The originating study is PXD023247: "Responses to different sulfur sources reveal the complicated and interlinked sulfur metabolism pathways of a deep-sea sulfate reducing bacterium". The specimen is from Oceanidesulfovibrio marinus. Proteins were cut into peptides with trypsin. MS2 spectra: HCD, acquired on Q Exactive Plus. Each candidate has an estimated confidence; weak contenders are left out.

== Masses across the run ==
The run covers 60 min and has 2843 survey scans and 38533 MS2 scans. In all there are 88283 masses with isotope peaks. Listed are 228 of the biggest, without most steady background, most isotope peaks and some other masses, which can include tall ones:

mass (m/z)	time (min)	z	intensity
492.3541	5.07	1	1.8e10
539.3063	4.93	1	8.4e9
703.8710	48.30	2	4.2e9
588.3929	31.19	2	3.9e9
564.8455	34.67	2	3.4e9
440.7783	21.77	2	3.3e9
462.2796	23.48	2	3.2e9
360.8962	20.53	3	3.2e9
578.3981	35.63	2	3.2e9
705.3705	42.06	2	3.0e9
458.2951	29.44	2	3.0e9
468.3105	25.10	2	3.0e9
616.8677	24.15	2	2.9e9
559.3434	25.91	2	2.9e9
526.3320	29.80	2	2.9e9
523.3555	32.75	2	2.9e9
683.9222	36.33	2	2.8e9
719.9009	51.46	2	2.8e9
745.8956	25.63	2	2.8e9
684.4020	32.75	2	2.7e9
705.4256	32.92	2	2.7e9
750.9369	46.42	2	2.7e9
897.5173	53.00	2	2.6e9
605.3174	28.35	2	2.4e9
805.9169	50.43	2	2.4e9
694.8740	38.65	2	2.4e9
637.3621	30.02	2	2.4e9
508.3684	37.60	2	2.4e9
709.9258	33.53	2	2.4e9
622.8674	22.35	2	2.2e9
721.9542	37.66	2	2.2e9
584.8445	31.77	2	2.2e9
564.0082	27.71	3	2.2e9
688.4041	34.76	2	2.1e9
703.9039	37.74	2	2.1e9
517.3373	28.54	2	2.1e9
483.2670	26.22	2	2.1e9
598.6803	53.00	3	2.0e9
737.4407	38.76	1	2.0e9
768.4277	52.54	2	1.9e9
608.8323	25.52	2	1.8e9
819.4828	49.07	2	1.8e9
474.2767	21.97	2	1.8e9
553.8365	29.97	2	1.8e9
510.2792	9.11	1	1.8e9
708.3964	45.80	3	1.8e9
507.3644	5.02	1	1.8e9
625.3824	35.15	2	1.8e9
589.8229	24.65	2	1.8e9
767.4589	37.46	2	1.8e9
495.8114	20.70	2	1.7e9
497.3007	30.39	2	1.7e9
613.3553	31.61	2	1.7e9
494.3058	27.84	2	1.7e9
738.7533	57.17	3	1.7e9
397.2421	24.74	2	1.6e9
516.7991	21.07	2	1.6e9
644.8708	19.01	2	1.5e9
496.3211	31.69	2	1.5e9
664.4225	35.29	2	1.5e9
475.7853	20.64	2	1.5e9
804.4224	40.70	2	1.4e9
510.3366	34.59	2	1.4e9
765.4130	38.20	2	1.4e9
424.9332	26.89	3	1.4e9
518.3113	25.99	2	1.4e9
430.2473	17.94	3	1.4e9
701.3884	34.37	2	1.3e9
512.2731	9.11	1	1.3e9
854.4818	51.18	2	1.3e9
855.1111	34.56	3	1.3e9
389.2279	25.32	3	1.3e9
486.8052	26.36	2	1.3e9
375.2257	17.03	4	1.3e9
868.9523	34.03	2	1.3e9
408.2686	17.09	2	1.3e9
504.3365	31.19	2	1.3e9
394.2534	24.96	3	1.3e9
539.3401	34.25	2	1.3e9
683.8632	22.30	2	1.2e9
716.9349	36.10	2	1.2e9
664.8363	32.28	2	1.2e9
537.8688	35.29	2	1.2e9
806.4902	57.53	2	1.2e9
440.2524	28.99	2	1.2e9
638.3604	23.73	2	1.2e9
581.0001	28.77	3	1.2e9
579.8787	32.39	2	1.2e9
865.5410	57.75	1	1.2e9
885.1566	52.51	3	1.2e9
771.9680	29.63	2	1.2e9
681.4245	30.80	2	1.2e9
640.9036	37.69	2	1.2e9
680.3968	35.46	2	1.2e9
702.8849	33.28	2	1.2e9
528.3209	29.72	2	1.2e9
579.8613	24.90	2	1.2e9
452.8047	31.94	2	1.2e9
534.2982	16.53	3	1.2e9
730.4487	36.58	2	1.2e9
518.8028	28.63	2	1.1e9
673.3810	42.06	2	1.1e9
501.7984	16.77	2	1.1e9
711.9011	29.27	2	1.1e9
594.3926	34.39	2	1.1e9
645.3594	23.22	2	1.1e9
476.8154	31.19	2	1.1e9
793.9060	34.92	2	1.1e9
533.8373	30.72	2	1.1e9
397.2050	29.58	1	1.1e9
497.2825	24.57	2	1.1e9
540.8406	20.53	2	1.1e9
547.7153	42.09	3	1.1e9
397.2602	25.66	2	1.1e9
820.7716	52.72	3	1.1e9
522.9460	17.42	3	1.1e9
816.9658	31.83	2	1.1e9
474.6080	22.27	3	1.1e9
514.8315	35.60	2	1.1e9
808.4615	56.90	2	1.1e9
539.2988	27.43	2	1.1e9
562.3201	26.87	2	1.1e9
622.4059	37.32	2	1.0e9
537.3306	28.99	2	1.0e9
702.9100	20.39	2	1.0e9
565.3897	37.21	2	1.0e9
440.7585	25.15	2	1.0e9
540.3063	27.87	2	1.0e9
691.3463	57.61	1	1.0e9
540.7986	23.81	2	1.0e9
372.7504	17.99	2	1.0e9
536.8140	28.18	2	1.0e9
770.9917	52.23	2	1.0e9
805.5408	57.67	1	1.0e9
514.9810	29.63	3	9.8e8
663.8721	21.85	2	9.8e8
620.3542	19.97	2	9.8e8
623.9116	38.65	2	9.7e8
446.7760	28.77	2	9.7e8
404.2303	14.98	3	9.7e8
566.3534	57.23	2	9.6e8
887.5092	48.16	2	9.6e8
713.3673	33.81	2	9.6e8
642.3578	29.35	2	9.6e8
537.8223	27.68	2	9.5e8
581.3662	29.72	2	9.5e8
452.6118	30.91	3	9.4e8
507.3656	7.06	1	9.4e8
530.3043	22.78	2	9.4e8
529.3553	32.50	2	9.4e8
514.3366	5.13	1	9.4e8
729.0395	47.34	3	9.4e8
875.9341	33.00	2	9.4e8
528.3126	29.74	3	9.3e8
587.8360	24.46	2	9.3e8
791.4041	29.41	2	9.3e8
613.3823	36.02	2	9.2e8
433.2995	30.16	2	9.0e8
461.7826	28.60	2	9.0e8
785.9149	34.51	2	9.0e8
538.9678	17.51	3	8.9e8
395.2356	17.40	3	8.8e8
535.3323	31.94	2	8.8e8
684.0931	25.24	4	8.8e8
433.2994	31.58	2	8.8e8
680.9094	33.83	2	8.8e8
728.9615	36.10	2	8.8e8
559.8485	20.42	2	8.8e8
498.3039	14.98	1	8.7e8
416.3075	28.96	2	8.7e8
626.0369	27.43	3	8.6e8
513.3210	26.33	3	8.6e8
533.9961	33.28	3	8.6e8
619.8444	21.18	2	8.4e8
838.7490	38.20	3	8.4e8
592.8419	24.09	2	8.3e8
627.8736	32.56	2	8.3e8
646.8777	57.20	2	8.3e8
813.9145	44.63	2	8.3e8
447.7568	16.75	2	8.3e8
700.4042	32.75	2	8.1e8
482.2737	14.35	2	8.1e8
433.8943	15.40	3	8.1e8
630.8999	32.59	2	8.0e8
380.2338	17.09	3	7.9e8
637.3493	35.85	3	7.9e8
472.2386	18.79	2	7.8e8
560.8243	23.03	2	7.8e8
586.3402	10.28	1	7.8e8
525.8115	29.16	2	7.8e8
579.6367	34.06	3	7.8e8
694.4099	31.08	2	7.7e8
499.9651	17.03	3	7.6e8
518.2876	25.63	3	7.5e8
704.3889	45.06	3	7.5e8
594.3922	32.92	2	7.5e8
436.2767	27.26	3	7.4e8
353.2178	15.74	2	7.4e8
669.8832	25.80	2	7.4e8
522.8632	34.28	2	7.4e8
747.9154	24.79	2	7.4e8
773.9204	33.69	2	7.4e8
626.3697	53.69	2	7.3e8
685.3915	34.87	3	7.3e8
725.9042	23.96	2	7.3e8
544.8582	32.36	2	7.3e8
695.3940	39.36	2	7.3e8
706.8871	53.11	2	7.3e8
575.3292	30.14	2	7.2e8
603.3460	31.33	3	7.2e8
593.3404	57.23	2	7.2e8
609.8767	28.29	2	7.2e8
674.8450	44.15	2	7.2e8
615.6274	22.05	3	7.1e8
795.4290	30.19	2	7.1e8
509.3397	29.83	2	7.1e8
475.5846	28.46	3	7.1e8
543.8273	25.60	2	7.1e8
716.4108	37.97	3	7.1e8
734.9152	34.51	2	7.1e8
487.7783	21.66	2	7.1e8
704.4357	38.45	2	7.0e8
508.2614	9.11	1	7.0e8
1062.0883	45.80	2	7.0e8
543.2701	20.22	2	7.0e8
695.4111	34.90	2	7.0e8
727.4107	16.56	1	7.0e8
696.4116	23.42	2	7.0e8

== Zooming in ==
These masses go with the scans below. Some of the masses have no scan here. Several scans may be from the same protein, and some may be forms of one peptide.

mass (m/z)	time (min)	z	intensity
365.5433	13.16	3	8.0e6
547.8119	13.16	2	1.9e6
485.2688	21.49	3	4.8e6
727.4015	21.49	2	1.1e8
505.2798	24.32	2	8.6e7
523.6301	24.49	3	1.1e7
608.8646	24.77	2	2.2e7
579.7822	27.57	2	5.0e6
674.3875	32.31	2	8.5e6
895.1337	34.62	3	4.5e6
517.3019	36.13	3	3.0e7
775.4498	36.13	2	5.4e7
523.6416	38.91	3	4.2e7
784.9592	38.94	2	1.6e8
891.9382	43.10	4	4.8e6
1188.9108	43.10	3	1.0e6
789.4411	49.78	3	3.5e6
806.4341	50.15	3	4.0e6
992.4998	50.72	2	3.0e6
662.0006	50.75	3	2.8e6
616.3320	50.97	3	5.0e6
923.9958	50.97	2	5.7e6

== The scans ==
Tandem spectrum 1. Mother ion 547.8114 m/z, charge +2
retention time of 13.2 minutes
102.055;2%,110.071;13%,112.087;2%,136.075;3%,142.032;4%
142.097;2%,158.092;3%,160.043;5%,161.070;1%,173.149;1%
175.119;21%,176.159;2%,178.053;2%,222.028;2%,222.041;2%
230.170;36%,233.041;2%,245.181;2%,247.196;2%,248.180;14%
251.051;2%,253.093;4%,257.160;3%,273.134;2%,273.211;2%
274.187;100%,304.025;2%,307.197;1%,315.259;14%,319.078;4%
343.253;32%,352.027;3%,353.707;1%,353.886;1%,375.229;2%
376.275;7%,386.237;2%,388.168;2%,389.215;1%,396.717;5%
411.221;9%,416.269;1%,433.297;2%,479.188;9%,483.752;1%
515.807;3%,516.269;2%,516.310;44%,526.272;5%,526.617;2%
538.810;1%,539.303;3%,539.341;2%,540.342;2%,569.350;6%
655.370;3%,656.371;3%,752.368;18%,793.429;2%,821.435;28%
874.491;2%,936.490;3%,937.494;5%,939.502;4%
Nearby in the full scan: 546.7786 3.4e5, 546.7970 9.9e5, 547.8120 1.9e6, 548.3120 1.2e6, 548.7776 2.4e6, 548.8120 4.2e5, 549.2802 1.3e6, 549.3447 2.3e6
First choice: [TMT6plex]-IPEHDVR, 0.95
Identified fragments: 274.187 is y2, 230.170 is tag ion, 343.253 is b1, 821.435 is b5, 175.119 is y1, 752.368 is y6, 315.259 is a1, 110.071 is H immonium, 411.221 is b5^2+, 479.188 is int PEHD, 569.350 is b3, 526.272 is y4, 253.093 is int HD, 257.160 is y2-NH3, 539.303 is parent-NH3^2+, 158.092 is y1-NH3, 102.055 is E immonium, 112.087 is R-NH3 immonium, 538.810 is parent-H2O^2+, 389.215 is y3, 353.707 is b4^2+

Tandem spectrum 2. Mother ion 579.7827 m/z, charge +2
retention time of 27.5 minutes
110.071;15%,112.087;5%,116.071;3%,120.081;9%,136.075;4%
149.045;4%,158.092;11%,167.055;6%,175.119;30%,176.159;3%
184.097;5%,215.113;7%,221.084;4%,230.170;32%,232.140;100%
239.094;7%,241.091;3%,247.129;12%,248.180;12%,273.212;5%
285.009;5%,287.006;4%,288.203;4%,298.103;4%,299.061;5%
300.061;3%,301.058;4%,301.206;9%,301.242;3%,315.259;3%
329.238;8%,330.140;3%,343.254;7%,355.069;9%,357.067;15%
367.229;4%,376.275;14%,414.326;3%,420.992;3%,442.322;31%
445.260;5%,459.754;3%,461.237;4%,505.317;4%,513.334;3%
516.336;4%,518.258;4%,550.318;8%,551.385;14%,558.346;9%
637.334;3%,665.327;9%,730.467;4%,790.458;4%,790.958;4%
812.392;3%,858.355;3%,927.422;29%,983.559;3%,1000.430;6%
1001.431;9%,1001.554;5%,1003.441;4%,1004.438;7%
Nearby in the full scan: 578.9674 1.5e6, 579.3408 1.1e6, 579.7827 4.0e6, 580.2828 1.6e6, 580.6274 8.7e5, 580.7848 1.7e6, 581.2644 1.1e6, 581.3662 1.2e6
First choice: [TMT6plex]-AC[Carbamidomethyl]GFFDGR, 0.99
Identified fragments: 232.140 is y2, 230.170 is tag ion, 175.119 is y1, 927.422 is b6, 158.092 is y1-NH3, 120.081 is F immonium, 665.327 is b4, 301.206 is b1, 215.113 is y2-NH3, 273.212 is a1, 112.087 is R-NH3 immonium, 518.258 is b3, 461.237 is b2, 637.334 is a4, 812.392 is b5, 858.355 is y7, 330.140 is y3-NH3

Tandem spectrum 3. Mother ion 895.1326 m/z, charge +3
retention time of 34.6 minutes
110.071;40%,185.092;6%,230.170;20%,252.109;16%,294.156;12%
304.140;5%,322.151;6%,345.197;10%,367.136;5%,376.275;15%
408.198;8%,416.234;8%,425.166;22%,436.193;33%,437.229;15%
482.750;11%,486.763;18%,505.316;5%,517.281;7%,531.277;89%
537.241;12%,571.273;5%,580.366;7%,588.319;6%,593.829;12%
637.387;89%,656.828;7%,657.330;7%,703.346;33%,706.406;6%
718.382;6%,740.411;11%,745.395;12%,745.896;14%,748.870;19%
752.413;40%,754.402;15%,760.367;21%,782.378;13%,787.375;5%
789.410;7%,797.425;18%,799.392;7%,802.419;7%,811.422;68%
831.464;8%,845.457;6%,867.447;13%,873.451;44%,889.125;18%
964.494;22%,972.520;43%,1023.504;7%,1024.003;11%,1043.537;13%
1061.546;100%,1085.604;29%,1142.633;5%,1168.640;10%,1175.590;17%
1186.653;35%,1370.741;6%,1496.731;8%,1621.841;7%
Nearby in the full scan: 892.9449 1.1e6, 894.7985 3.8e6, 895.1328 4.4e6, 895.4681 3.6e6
First choice: [TMT6plex]-DATADGIVITPSHNPPDN[Deamidated]GGFK[TMT6plex] as its M+1 isotope, 0.90
Identified fragments: 1061.546 is y8, 531.277 is y8^2+, 637.387 is y4, 811.422 is b14^2+, 873.451 is b7, 972.520 is b8, 752.413 is y5, 110.071 is H immonium, 1186.653 is b10, 703.346 is b5, 436.193 is int PSHN, 1085.604 is b9, 964.494 is y7, 425.166 is int PPDN[Deamidated], 760.367 is b6, 230.170 is tag ion, 748.870 is y12^2+, 889.125 is parent-NH3^3+, 1175.590 is y9, 252.109 is int HN, 376.275 is y1, 754.402 is b13^2+, 745.896 is b13-H2O^2+ M+1, 1043.537 is y8-H2O, 867.447 is y6, 745.395 is b13-H2O^2+, 482.750 is y7^2+, 1024.003 is b18^2+ M+1, 345.197 is b1, 1168.640 is b10-H2O, 1496.731 is y12, 416.234 is b2, 657.330 is y10^2+ M+1, 656.828 is y10^2+, 802.419 is b14-H2O^2+, 1023.504 is b18^2+, 799.392 is y13^2+, 1621.841 is b14, 580.366 is y3, 517.281 is b3, 322.151 is int PSH, 588.319 is b4, 845.457 is a7, 1370.741 is b12, 185.092 is int PS, 304.140 is int PSH-H2O

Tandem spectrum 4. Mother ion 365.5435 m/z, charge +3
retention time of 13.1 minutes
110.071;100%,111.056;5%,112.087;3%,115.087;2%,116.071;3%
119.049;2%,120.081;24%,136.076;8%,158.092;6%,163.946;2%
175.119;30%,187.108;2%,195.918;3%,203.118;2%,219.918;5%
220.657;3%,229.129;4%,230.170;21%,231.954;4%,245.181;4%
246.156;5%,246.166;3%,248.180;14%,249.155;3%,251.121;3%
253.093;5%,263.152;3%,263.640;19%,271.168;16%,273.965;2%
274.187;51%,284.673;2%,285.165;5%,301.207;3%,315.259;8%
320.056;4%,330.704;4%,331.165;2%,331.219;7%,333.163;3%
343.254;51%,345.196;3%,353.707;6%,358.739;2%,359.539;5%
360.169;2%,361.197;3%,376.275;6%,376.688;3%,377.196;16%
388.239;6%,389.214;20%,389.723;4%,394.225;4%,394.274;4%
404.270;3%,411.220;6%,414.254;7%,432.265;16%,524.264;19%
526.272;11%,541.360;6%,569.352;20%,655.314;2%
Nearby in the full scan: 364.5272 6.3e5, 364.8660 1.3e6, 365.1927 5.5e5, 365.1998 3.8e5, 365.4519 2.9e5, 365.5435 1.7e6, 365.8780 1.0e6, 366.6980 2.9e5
Same neutral mass as scan 1, at another charge and at about the same time. Recurring here: that scan's b1, b3, b4^2+, b5^2+, y1, y2, y3 and y4.
First choice: [TMT6plex]-IPEHDVR, 0.99
Identified fragments: 110.071 is H immonium, 343.254 is b1, 274.187 is y2, 175.119 is y1, 230.170 is tag ion, 569.352 is b3, 389.214 is y3, 263.640 is y4^2+, 526.272 is y4, 315.259 is a1, 411.220 is b5^2+, 158.092 is y1-NH3, 353.707 is b4^2+, 541.360 is a3, 359.539 is parent-H2O^3+, 253.093 is int HD, 112.087 is R-NH3 immonium, 376.688 is y6^2+, 655.314 is y5

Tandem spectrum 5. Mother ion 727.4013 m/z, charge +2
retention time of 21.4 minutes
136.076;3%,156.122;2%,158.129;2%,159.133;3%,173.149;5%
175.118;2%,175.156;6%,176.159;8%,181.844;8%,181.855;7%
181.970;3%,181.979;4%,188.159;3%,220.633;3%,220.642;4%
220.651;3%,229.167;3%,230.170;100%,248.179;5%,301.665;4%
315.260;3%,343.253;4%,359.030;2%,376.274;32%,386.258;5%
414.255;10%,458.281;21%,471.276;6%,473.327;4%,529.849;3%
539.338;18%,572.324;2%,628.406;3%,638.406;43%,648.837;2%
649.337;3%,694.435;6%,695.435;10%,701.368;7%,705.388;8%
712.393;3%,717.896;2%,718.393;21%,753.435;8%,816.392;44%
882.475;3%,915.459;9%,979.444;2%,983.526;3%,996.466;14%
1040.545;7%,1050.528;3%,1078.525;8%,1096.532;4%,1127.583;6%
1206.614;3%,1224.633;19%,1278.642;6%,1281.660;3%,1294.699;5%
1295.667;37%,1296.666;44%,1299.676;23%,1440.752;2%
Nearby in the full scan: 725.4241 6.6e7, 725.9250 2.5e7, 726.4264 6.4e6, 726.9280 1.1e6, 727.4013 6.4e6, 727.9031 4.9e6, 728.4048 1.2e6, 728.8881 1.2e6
First choice: [TMT6plex]-PSGTEDVYK[TMT6plex], 0.99
Identified fragments: 230.170 is tag ion, 816.392 is b6, 638.406 is y3, 376.274 is y1, 718.393 is parent-H2O^2+, 539.338 is y2, 414.255 is b2, 915.459 is b7, 1078.525 is b8, 753.435 is y4, 1040.545 is y7, 701.368 is b5, 1127.583 is y8, 471.276 is b3, 386.258 is a2, 983.526 is y6, 136.076 is Y immonium, 882.475 is y5, 1050.528 is a8, 572.324 is b4

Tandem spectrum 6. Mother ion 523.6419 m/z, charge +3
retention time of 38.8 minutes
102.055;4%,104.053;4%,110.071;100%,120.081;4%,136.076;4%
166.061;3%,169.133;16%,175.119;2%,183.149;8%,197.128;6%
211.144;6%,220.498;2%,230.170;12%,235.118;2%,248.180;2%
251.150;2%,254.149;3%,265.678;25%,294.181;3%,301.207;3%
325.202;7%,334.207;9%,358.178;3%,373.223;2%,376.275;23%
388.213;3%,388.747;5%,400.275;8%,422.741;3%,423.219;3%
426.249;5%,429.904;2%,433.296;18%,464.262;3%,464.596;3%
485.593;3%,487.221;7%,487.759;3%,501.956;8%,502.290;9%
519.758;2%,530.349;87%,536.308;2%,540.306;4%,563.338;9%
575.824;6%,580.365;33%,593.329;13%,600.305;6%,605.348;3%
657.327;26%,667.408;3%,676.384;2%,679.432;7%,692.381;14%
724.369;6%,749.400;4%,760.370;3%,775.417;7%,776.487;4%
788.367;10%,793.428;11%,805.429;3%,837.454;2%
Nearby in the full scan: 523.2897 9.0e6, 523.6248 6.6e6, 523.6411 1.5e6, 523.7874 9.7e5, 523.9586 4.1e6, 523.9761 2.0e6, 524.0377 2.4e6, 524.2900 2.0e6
First choice: [TMT6plex]-AVYETPVGFK[TMT6plex], 0.98
Identified fragments: 580.365 is y3, 376.275 is y1, 692.381 is b4, 230.170 is tag ion, 793.428 is b5, 563.338 is b3, 400.275 is b2, 679.432 is y4, 775.417 is b5-H2O, 388.747 is y5^2+, 776.487 is y5, 120.081 is F immonium, 102.055 is E immonium, 136.076 is Y immonium, 301.207 is b1, 254.149 is int PVG

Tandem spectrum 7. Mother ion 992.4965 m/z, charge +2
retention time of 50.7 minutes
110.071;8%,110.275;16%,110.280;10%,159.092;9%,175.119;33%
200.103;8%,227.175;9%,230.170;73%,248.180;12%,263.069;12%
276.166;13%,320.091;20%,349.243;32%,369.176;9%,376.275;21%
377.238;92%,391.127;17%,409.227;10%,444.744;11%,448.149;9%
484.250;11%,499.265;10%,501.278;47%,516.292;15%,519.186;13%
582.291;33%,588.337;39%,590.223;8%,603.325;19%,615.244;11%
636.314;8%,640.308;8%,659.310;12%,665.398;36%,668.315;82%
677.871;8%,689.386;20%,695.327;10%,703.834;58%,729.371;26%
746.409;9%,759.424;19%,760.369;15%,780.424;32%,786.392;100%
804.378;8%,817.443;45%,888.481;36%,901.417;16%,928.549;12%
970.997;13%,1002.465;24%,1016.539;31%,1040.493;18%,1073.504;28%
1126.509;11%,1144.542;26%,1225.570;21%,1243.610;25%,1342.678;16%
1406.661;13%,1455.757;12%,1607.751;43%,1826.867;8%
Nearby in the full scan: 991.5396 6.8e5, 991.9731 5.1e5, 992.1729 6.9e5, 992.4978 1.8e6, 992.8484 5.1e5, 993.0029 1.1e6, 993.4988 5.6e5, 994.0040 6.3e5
First choice: [TMT6plex]-FPGLDVAYC[Carbamidomethyl]ESPPFR, 0.90
Identified fragments: 377.238 is b1, 230.170 is tag ion, 1607.751 is y14, 175.119 is y1, 349.243 is a1, 1225.570 is y10, 759.424 is b5, 603.325 is y5, 516.292 is y4, 499.265 is y4-NH3, 804.378 is y14^2+

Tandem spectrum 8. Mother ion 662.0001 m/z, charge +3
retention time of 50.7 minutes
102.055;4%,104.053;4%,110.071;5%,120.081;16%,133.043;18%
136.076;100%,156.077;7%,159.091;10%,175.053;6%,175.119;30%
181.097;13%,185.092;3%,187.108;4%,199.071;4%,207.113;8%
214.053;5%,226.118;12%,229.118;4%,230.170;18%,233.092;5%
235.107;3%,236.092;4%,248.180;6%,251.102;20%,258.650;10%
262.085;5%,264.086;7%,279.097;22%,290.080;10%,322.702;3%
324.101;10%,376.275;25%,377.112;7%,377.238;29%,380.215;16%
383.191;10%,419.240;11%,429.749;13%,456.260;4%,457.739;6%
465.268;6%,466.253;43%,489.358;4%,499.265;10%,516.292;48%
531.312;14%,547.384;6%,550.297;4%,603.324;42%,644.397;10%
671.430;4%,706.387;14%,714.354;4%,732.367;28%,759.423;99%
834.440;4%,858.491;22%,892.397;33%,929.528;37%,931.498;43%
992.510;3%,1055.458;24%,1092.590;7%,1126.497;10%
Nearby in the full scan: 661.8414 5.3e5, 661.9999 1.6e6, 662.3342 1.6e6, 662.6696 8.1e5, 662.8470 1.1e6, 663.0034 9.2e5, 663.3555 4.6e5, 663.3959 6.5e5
Same neutral mass as scan 7, at another charge and at about the same time. Recurring here: that scan's b1, b5, y1, y4 and y5.
First choice: [TMT6plex]-FPGLDVAYC[Carbamidomethyl]ESPPFR, 0.99
Identified fragments: 136.076 is Y immonium, 759.423 is b5, 516.292 is y4, 603.324 is y5, 929.528 is b7, 892.397 is y7, 175.119 is y1, 377.238 is b1, 732.367 is y6, 1055.458 is y8, 858.491 is b6, 133.043 is C(cam) immonium, 230.170 is tag ion, 120.081 is F immonium, 531.312 is b3, 419.240 is y3, 499.265 is y4-NH3, 1126.497 is y9, 290.080 is int C[Carbamidomethyl]E, 644.397 is b4, 383.191 is int PGLD, 258.650 is y4^2+, 324.101 is int YC[Carbamidomethyl], 207.113 is int AY-CO, 1092.590 is b8, 377.112 is int C[Carbamidomethyl]ES, 262.085 is int C[Carbamidomethyl]E-CO, 714.354 is y6-H2O, 229.118 is int LD, 102.055 is E immonium, 235.107 is int AY, 185.092 is int SP

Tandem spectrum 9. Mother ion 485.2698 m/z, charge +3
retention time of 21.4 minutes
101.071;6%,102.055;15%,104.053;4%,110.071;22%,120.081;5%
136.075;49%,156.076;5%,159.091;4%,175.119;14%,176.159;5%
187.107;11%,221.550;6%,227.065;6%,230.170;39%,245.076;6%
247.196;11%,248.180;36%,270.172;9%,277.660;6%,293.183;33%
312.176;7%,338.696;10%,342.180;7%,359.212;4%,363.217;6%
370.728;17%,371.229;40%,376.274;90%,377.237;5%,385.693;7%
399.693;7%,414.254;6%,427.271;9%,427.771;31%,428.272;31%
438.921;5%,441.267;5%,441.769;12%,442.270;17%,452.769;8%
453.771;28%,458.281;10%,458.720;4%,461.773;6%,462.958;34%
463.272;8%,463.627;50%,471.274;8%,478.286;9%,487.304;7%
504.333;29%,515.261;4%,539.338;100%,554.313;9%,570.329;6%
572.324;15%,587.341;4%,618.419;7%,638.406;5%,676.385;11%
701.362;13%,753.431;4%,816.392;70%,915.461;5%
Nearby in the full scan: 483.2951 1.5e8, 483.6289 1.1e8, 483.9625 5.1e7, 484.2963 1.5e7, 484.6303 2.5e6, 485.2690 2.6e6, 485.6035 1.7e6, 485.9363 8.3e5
The same neutral mass as scan 5, in a different charge state and at about the same time. Recurring here: scan 5's b4, b5, b6, b7, y1, y2, y3 and y4.
First choice: [TMT6plex]-PSGTEDVYK[TMT6plex], 0.99
Identified fragments: 539.338 is y2, 376.274 is y1, 816.392 is b6, 136.075 is Y immonium, 230.170 is tag ion, 572.324 is b4, 102.055 is E immonium, 701.362 is b5, 554.313 is b4-H2O, 270.172 is y2^2+, 471.274 is b3, 414.254 is b2, 915.461 is b7, 638.406 is y3, 753.431 is y4

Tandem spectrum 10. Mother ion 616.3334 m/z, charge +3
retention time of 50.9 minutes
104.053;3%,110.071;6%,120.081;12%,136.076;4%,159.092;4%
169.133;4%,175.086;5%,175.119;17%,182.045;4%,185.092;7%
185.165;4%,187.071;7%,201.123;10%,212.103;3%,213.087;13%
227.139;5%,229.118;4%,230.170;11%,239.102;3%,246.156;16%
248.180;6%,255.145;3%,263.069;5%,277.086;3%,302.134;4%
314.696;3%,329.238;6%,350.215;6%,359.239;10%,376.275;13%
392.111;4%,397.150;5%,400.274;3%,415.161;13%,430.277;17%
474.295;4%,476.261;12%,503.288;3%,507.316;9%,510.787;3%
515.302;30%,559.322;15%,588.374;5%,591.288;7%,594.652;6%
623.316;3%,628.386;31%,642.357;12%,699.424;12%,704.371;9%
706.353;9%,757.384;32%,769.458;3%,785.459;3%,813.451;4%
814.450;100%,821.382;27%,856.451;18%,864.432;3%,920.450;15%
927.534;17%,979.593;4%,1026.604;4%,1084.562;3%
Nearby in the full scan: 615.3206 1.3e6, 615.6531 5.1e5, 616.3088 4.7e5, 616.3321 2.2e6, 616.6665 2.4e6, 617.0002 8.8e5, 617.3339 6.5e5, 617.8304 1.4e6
First choice: [TMT6plex]-VADLADIVDM[Oxidation]EAIAR, 0.99
Identified fragments: 814.450 is b6, 757.384 is y7-CH4SO, 628.386 is b4, 515.302 is b3, 821.382 is y7, 856.451 is y8-CH4SO, 175.119 is y1, 927.534 is b7, 430.277 is y4, 246.156 is y2, 920.450 is y8, 559.322 is y5, 642.357 is y6-CH4SO, 699.424 is b5, 230.170 is tag ion, 359.239 is y3, 201.123 is int DL-CO, 706.353 is y6, 187.071 is int AD, 329.238 is b1, 263.069 is int DM[Oxidation], 229.118 is int DL, 1026.604 is b8, 392.111 is int DM[Oxidation]E, 104.053 is M immonium, 400.274 is b2, 1084.562 is y10-CH4SO, 277.086 is int M[Oxidation]E

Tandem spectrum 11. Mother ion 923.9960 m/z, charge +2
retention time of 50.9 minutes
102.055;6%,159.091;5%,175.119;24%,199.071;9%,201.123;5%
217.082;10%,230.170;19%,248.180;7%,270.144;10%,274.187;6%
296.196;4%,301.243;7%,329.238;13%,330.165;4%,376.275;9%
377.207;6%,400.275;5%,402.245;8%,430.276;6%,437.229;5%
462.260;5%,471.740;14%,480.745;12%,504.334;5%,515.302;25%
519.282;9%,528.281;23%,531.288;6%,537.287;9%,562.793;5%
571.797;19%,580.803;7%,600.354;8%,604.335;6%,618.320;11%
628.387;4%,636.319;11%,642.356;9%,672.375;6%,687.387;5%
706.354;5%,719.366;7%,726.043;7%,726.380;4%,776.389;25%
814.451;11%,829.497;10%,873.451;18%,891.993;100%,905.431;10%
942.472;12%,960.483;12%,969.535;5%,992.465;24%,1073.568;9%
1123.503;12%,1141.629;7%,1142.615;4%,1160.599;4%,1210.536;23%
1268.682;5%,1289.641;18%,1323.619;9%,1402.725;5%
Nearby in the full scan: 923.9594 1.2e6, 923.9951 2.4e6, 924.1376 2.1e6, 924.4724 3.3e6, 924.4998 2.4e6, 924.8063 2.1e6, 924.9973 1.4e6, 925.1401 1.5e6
Same neutral mass as scan 10, in a different charge state and at about the same time. Shared peaks include that scan's b1, b2, b3, b4, b6, y1, y4 and y6.
First choice: [TMT6plex]-VADLADIVDM[Oxidation]EAIAR, 0.99
Identified fragments: 891.993 is parent-CH4SO^2+, 515.302 is b3, 175.119 is y1, 230.170 is tag ion, 329.238 is b1, 814.451 is b6, 642.356 is y6-CH4SO, 1141.629 is b9, 301.243 is a1, 102.055 is E immonium, 430.276 is y4, 706.354 is y6, 400.275 is b2, 1268.682 is y12-CH4SO, 969.535 is y9-CH4SO, 628.387 is b4

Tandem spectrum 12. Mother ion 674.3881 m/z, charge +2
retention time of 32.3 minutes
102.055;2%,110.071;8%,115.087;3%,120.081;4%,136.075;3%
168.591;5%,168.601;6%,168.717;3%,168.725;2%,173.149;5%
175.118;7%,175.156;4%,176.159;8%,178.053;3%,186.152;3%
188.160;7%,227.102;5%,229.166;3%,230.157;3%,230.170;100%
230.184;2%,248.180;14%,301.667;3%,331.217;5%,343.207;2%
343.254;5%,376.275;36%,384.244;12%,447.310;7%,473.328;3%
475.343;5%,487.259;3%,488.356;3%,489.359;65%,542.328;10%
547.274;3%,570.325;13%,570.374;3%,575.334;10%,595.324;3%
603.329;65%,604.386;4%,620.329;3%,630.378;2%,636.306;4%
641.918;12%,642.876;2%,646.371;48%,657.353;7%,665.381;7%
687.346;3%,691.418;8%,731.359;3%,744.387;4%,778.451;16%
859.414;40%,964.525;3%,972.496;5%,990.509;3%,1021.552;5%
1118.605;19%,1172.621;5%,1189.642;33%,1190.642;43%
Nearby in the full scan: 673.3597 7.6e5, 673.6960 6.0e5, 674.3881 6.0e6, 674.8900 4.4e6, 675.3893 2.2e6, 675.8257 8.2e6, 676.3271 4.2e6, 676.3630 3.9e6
First choice: [TMT6plex]-PGWSSDLK[TMT6plex], 0.99
Identified fragments: 230.170 is tag ion, 489.359 is y2, 859.414 is b6, 376.275 is y1, 778.451 is y5, 570.325 is b3, 384.244 is b2, 542.328 is a3, 691.418 is y4, 665.381 is parent-H2O^2+, 657.353 is b4, 1021.552 is y7, 972.496 is b7, 744.387 is b5, 604.386 is y3, 964.525 is y6

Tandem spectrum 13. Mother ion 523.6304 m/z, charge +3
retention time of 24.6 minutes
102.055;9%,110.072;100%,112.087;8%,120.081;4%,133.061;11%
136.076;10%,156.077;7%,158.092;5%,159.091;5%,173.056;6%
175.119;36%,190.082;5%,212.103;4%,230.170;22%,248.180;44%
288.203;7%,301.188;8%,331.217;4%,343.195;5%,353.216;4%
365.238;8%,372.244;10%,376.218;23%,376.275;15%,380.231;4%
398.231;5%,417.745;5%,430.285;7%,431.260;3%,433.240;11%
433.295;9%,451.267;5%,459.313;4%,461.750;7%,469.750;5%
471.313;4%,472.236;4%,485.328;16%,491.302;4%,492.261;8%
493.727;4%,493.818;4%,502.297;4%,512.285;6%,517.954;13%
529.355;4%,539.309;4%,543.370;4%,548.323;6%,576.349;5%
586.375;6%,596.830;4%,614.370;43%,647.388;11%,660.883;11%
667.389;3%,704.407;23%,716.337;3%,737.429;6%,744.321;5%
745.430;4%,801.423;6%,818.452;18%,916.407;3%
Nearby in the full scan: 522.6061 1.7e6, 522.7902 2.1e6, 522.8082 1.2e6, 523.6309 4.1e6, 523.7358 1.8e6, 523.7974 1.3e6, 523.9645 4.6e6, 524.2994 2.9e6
First choice: [TMT6plex]-AALEHNGPVYLR, 0.99
Identified fragments: 110.072 is H immonium, 614.370 is b4, 175.119 is y1, 704.407 is y6, 376.218 is b5^2+, 230.170 is tag ion, 818.452 is y7, 485.328 is b3, 517.954 is parent-NH3^3+, 433.240 is b6^2+, 647.388 is y5, 372.244 is b2, 136.076 is Y immonium, 102.055 is E immonium, 112.087 is R-NH3 immonium, 288.203 is y2, 461.750 is b7^2+, 801.423 is y7-NH3, 586.375 is a4, 469.750 is y8-NH3^2+, 451.267 is y3, 158.092 is y1-NH3

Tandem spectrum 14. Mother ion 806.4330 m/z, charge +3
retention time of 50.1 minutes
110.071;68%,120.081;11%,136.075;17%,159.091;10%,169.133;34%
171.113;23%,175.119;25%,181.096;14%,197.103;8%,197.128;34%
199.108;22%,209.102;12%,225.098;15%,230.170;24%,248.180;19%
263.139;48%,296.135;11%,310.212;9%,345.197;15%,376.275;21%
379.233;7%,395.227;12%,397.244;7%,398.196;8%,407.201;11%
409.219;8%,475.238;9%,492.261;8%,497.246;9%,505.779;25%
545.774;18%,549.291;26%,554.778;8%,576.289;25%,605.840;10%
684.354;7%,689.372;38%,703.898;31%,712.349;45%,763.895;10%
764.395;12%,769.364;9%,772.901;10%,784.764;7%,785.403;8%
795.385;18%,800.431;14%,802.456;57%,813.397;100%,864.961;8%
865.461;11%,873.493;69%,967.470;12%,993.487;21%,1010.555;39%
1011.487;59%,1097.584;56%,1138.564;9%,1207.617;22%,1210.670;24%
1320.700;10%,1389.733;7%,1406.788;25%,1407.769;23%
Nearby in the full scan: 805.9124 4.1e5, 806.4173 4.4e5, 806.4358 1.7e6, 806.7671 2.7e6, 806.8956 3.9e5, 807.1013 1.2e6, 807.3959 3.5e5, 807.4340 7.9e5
First choice: [TMT6plex]-DFGYTPTPVISHAILTWNR, 0.99
Identified fragments: 813.397 is b5, 873.493 is y7, 110.071 is H immonium, 802.456 is y6, 1097.584 is y9, 712.349 is b4, 1010.555 is y8, 689.372 is y5, 169.133 is int PV-CO, 197.128 is int PV, 703.898 is y12^2+, 549.291 is b3, 505.779 is y8^2+, 175.119 is y1, 1406.788 is y12, 576.289 is y4, 1210.670 is y10, 230.170 is tag ion, 171.113 is int TP-CO, 1207.617 is b9, 199.108 is int TP, 993.487 is b7-H2O, 795.385 is b5-H2O, 136.075 is Y immonium, 225.098 is int SH, 345.197 is b1, 181.096 is int TP-H2O, 800.431 is parent-H2O^3+, 764.395 is b12-H2O^2+ M+1, 209.102 is int HA, 395.227 is int PTPV, 120.081 is F immonium, 296.135 is int SHA, 865.461 is b14^2+ M+1, 1320.700 is b10, 159.091 is W immonium, 605.840 is y10^2+, 763.895 is b12-H2O^2+, 772.901 is b12^2+, 475.238 is y3, 310.212 is int PVI, 492.261 is b2, 864.961 is b14^2+, 409.219 is int ISHA, 785.403 is a5, 197.103 is int SH-CO, 1389.733 is b11-H2O, 397.244 is int PVIS, 684.354 is a4

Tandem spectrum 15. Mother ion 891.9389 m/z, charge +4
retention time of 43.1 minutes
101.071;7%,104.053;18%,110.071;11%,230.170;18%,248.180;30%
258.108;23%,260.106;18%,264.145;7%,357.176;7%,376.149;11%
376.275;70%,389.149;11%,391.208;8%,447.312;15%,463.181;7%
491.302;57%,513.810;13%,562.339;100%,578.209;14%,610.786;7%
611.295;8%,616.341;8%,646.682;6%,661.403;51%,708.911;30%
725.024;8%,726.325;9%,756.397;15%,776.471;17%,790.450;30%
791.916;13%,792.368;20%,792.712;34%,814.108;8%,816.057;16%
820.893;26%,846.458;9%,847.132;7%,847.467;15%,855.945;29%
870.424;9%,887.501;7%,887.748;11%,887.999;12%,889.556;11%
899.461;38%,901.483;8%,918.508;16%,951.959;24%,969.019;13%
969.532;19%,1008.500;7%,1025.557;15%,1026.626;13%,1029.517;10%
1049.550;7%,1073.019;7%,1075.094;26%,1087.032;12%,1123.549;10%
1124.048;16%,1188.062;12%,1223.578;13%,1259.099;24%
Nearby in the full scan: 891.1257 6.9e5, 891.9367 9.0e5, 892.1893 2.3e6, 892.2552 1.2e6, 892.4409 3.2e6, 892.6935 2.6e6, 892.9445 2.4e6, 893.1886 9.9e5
First choice: [TMT6plex]-LLDAGM[Oxidation]GSDDVTELYVPSC[Carbamidomethyl]QRPSPDQEALR, 0.90
Identified fragments: 820.893 is y14^2+, 951.959 is y16^2+, 230.170 is tag ion, 104.053 is M immonium, 1124.048 is y19^2+ M+1, 1123.549 is y19^2+, 846.458 is b6, 870.424 is y15^2+, 616.341 is y5, 1008.500 is y17^2+, 101.071 is Q immonium, 1073.019 is y18^2+

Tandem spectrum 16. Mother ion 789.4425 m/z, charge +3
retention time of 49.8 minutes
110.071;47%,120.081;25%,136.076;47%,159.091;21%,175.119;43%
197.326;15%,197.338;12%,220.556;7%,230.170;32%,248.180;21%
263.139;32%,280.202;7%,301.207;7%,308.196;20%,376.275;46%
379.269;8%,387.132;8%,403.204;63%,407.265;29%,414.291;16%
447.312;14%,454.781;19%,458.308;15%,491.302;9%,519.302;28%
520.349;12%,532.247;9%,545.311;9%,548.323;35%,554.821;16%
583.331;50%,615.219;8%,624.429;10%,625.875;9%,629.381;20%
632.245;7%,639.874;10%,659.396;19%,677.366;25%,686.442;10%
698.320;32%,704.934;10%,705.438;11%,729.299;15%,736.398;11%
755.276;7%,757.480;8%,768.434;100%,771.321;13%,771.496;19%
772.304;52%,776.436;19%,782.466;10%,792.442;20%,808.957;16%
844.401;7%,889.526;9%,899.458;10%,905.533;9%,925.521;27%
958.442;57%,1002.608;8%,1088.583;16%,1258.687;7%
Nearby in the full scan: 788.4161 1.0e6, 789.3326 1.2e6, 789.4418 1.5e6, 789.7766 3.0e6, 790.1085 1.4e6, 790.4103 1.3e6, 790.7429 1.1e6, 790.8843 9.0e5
First choice: [TMT6plex]-ALPIFHEAGIYPAANLGINR, 0.99
Identified fragments: 583.331 is b9^2+, 110.071 is H immonium, 136.076 is Y immonium, 175.119 is y1, 230.170 is tag ion, 519.302 is b7^2+, 925.521 is y9, 120.081 is F immonium, 454.781 is b6^2+, 771.496 is b5, 414.291 is b2, 554.821 is b8^2+, 1088.583 is y10, 624.429 is b4, 639.874 is b10^2+, 1258.687 is y12, 301.207 is b1

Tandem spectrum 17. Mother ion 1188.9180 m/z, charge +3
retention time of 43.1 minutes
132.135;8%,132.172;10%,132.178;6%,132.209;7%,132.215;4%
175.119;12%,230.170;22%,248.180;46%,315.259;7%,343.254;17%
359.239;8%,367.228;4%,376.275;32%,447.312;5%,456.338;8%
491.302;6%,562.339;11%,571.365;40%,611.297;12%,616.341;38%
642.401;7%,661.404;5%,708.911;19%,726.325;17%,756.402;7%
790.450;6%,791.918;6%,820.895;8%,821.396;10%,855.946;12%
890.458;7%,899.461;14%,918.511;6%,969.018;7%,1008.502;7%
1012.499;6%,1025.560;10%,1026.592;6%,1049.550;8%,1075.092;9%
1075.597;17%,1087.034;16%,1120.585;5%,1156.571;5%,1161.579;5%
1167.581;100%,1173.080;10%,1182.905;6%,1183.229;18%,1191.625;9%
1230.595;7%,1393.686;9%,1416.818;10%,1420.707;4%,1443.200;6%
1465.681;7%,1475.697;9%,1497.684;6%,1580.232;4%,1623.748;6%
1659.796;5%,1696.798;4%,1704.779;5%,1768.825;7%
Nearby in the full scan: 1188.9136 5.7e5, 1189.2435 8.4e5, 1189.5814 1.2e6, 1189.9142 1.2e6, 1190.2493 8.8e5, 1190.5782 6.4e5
Same neutral mass as scan 15, in a different charge state and at about the same time. The peaks in common include scan 15's y5, y14^2+ and y17^2+.
First choice: [TMT6plex]-LLDAGM[Oxidation]GSDDVTELYVPSC[Carbamidomethyl]QRPSPDQEALR, 0.90
Identified fragments: 1167.581 is parent-CH4SO^3+, 571.365 is b3, 616.341 is y5, 230.170 is tag ion, 1183.229 is parent-NH3^3+, 343.254 is b1, 175.119 is y1, 1173.080 is y20^2+, 821.396 is y14^2+ M+1, 820.895 is y14^2+, 456.338 is b2, 359.239 is y3, 1230.595 is y21^2+, 1465.681 is y27-CH4SO^2+, 1008.502 is y17^2+, 642.401 is b4, 315.259 is a1, 1012.499 is y9, 1623.748 is y14-NH3, 1182.905 is parent-H2O^3+, 1497.684 is y27^2+, 1156.571 is b10-CH4SO

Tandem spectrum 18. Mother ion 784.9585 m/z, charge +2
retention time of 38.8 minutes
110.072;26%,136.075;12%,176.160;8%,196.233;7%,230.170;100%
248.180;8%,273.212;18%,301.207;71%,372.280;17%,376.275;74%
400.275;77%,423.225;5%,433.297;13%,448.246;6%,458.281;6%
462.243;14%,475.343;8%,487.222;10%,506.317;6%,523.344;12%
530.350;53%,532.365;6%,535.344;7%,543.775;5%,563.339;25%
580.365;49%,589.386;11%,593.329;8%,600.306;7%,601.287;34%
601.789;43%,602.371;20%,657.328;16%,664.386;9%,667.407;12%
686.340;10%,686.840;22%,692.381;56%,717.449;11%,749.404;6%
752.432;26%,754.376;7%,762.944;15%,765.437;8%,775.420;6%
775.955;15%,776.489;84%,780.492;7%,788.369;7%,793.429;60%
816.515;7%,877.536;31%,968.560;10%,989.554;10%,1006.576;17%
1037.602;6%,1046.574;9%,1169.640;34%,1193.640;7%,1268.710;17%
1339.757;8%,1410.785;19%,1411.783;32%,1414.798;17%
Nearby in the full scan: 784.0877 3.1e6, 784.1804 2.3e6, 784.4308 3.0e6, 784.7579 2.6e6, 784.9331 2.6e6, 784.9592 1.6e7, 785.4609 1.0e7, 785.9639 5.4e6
Same neutral mass as scan 6, in a different charge state and at about the same time. Recurring here: that scan's b1, b2, b3, b4, b5, y1, y3 and y5.
First choice: [TMT6plex]-AVYETPVGFK[TMT6plex], 0.99
Identified fragments: 230.170 is tag ion, 776.489 is y5, 400.275 is b2, 376.275 is y1, 301.207 is b1, 793.429 is b5, 692.381 is b4, 580.365 is y3, 1169.640 is y8, 877.536 is y6, 563.339 is b3, 273.212 is a1, 1268.710 is y9, 372.280 is a2, 1006.576 is y7, 775.955 is parent-H2O^2+, 523.344 is y2, 136.075 is Y immonium, 989.554 is b7, 664.386 is a4, 1046.574 is b8, 765.437 is a5, 535.344 is a3, 1193.640 is b9, 506.317 is y2-NH3, 775.420 is b5-H2O

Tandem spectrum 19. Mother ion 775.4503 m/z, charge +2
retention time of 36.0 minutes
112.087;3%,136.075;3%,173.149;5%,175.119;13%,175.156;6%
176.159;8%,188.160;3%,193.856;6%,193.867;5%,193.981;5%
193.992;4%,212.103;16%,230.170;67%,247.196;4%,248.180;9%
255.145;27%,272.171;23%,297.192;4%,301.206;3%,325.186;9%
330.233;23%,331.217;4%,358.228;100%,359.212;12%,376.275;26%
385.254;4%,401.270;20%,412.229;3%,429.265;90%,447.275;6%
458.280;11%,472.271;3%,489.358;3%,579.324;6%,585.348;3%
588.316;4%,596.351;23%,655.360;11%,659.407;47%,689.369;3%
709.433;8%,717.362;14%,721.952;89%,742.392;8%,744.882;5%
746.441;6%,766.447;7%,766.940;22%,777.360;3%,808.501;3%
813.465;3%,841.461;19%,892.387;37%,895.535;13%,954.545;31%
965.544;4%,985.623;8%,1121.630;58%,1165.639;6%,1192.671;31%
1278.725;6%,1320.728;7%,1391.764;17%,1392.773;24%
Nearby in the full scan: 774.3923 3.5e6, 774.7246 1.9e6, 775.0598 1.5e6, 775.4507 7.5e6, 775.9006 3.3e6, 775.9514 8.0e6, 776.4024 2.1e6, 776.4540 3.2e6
First choice: [TMT6plex]-QAPESVLPNIPR, 0.99
Identified fragments: 358.228 is b1, 429.265 is b2, 230.170 is tag ion, 1121.630 is y10, 1192.671 is y11, 954.545 is b7, 255.145 is y2-NH3, 596.351 is y5, 330.233 is a1, 272.171 is y2, 766.940 is parent-NH3^2+, 401.270 is a2, 841.461 is b6, 212.103 is int PN, 895.535 is y8, 175.119 is y1, 655.360 is b4, 325.186 is int LPN, 742.392 is b5, 709.433 is y6, 766.447 is parent-H2O^2+, 1165.639 is b9, 1278.725 is b10, 579.324 is y5-NH3, 385.254 is y3, 813.465 is a6, 112.087 is R-NH3 immonium, 808.501 is y7

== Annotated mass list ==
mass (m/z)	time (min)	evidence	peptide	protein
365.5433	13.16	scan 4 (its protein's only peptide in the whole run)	[TMT6plex]-IPEHDVR	Metallophosphoesterase (A0A6P1ZLL2) (rests on one peptide)
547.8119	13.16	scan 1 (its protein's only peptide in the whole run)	[TMT6plex]-IPEHDVR	Metallophosphoesterase (A0A6P1ZLL2) (rests on one peptide)
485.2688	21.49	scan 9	[TMT6plex]-PSGTEDVYK[TMT6plex]	Alpha-D-glucose phosphate-specific phosphoglucomutase (A0ABX6NGV3)
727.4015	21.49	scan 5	[TMT6plex]-PSGTEDVYK[TMT6plex]	Alpha-D-glucose phosphate-specific phosphoglucomutase (A0ABX6NGV3)
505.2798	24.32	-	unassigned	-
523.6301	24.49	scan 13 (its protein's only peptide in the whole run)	[TMT6plex]-AALEHNGPVYLR	Transketolase (A0ABX6NAM0) (rests on one peptide)
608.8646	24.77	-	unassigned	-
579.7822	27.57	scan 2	[TMT6plex]-AC[Carbamidomethyl]GFFDGR	Radical SAM protein (A0A6P1ZAW1)
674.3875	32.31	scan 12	[TMT6plex]-PGWSSDLK[TMT6plex]	Alpha-D-glucose phosphate-specific phosphoglucomutase (A0ABX6NGV3)
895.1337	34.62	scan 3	[TMT6plex]-DATADGIVITPSHNPPDN[Deamidated]GGFK[TMT6plex] as its M+1 isotope	Alpha-D-glucose phosphate-specific phosphoglucomutase (A0ABX6NGV3)
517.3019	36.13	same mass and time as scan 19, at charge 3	[TMT6plex]-QAPESVLPNIPR	Alpha-D-glucose phosphate-specific phosphoglucomutase (A0ABX6NGV3)
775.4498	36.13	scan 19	[TMT6plex]-QAPESVLPNIPR	Alpha-D-glucose phosphate-specific phosphoglucomutase (A0ABX6NGV3)
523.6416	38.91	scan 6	[TMT6plex]-AVYETPVGFK[TMT6plex]	Alpha-D-glucose phosphate-specific phosphoglucomutase (A0ABX6NGV3)
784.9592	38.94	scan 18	[TMT6plex]-AVYETPVGFK[TMT6plex]	Alpha-D-glucose phosphate-specific phosphoglucomutase (A0ABX6NGV3)
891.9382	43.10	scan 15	[TMT6plex]-LLDAGM[Oxidation]GSDDVTELYVPSC[Carbamidomethyl]QRPSPDQEALR	Universal stress protein (A0ABX6NN17)
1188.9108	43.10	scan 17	[TMT6plex]-LLDAGM[Oxidation]GSDDVTELYVPSC[Carbamidomethyl]QRPSPDQEALR	Universal stress protein (A0ABX6NN17)
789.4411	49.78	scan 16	[TMT6plex]-ALPIFHEAGIYPAANLGINR	Radical SAM protein (A0A6P1ZAW1)
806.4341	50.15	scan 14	[TMT6plex]-DFGYTPTPVISHAILTWNR	Alpha-D-glucose phosphate-specific phosphoglucomutase (A0ABX6NGV3)
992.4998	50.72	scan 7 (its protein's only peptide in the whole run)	[TMT6plex]-FPGLDVAYC[Carbamidomethyl]ESPPFR	Glycosyltransferase subfamily 4-like N-terminal domain-containing protein (A0A6P1ZH63) (rests on one peptide)
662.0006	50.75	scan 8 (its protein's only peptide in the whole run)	[TMT6plex]-FPGLDVAYC[Carbamidomethyl]ESPPFR	Glycosyltransferase subfamily 4-like N-terminal domain-containing protein (A0A6P1ZH63) (rests on one peptide)
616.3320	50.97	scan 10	[TMT6plex]-VADLADIVDM[Oxidation]EAIAR	Alpha-D-glucose phosphate-specific phosphoglucomutase (A0ABX6NGV3)
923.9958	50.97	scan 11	[TMT6plex]-VADLADIVDM[Oxidation]EAIAR	Alpha-D-glucose phosphate-specific phosphoglucomutase (A0ABX6NGV3)

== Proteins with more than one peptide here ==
- Scans 2 and 16: 2 peptides of Radical SAM protein (DQK91_21060, A0A6P1ZAW1). These scans cover residues 166-185 and 408-415 of its 438 residues.
- Scans 3, 5, 6, 9, 10, 11, 12, 14, 18 and 19: 7 peptides of Alpha-D-glucose phosphate-specific phosphoglucomutase (E8L03_07770, A0ABX6NGV3). These scans cover residues 10-21, 114-132, 136-157, 213-227, 338-345, 366-375 and 509-517 of its 549 residues.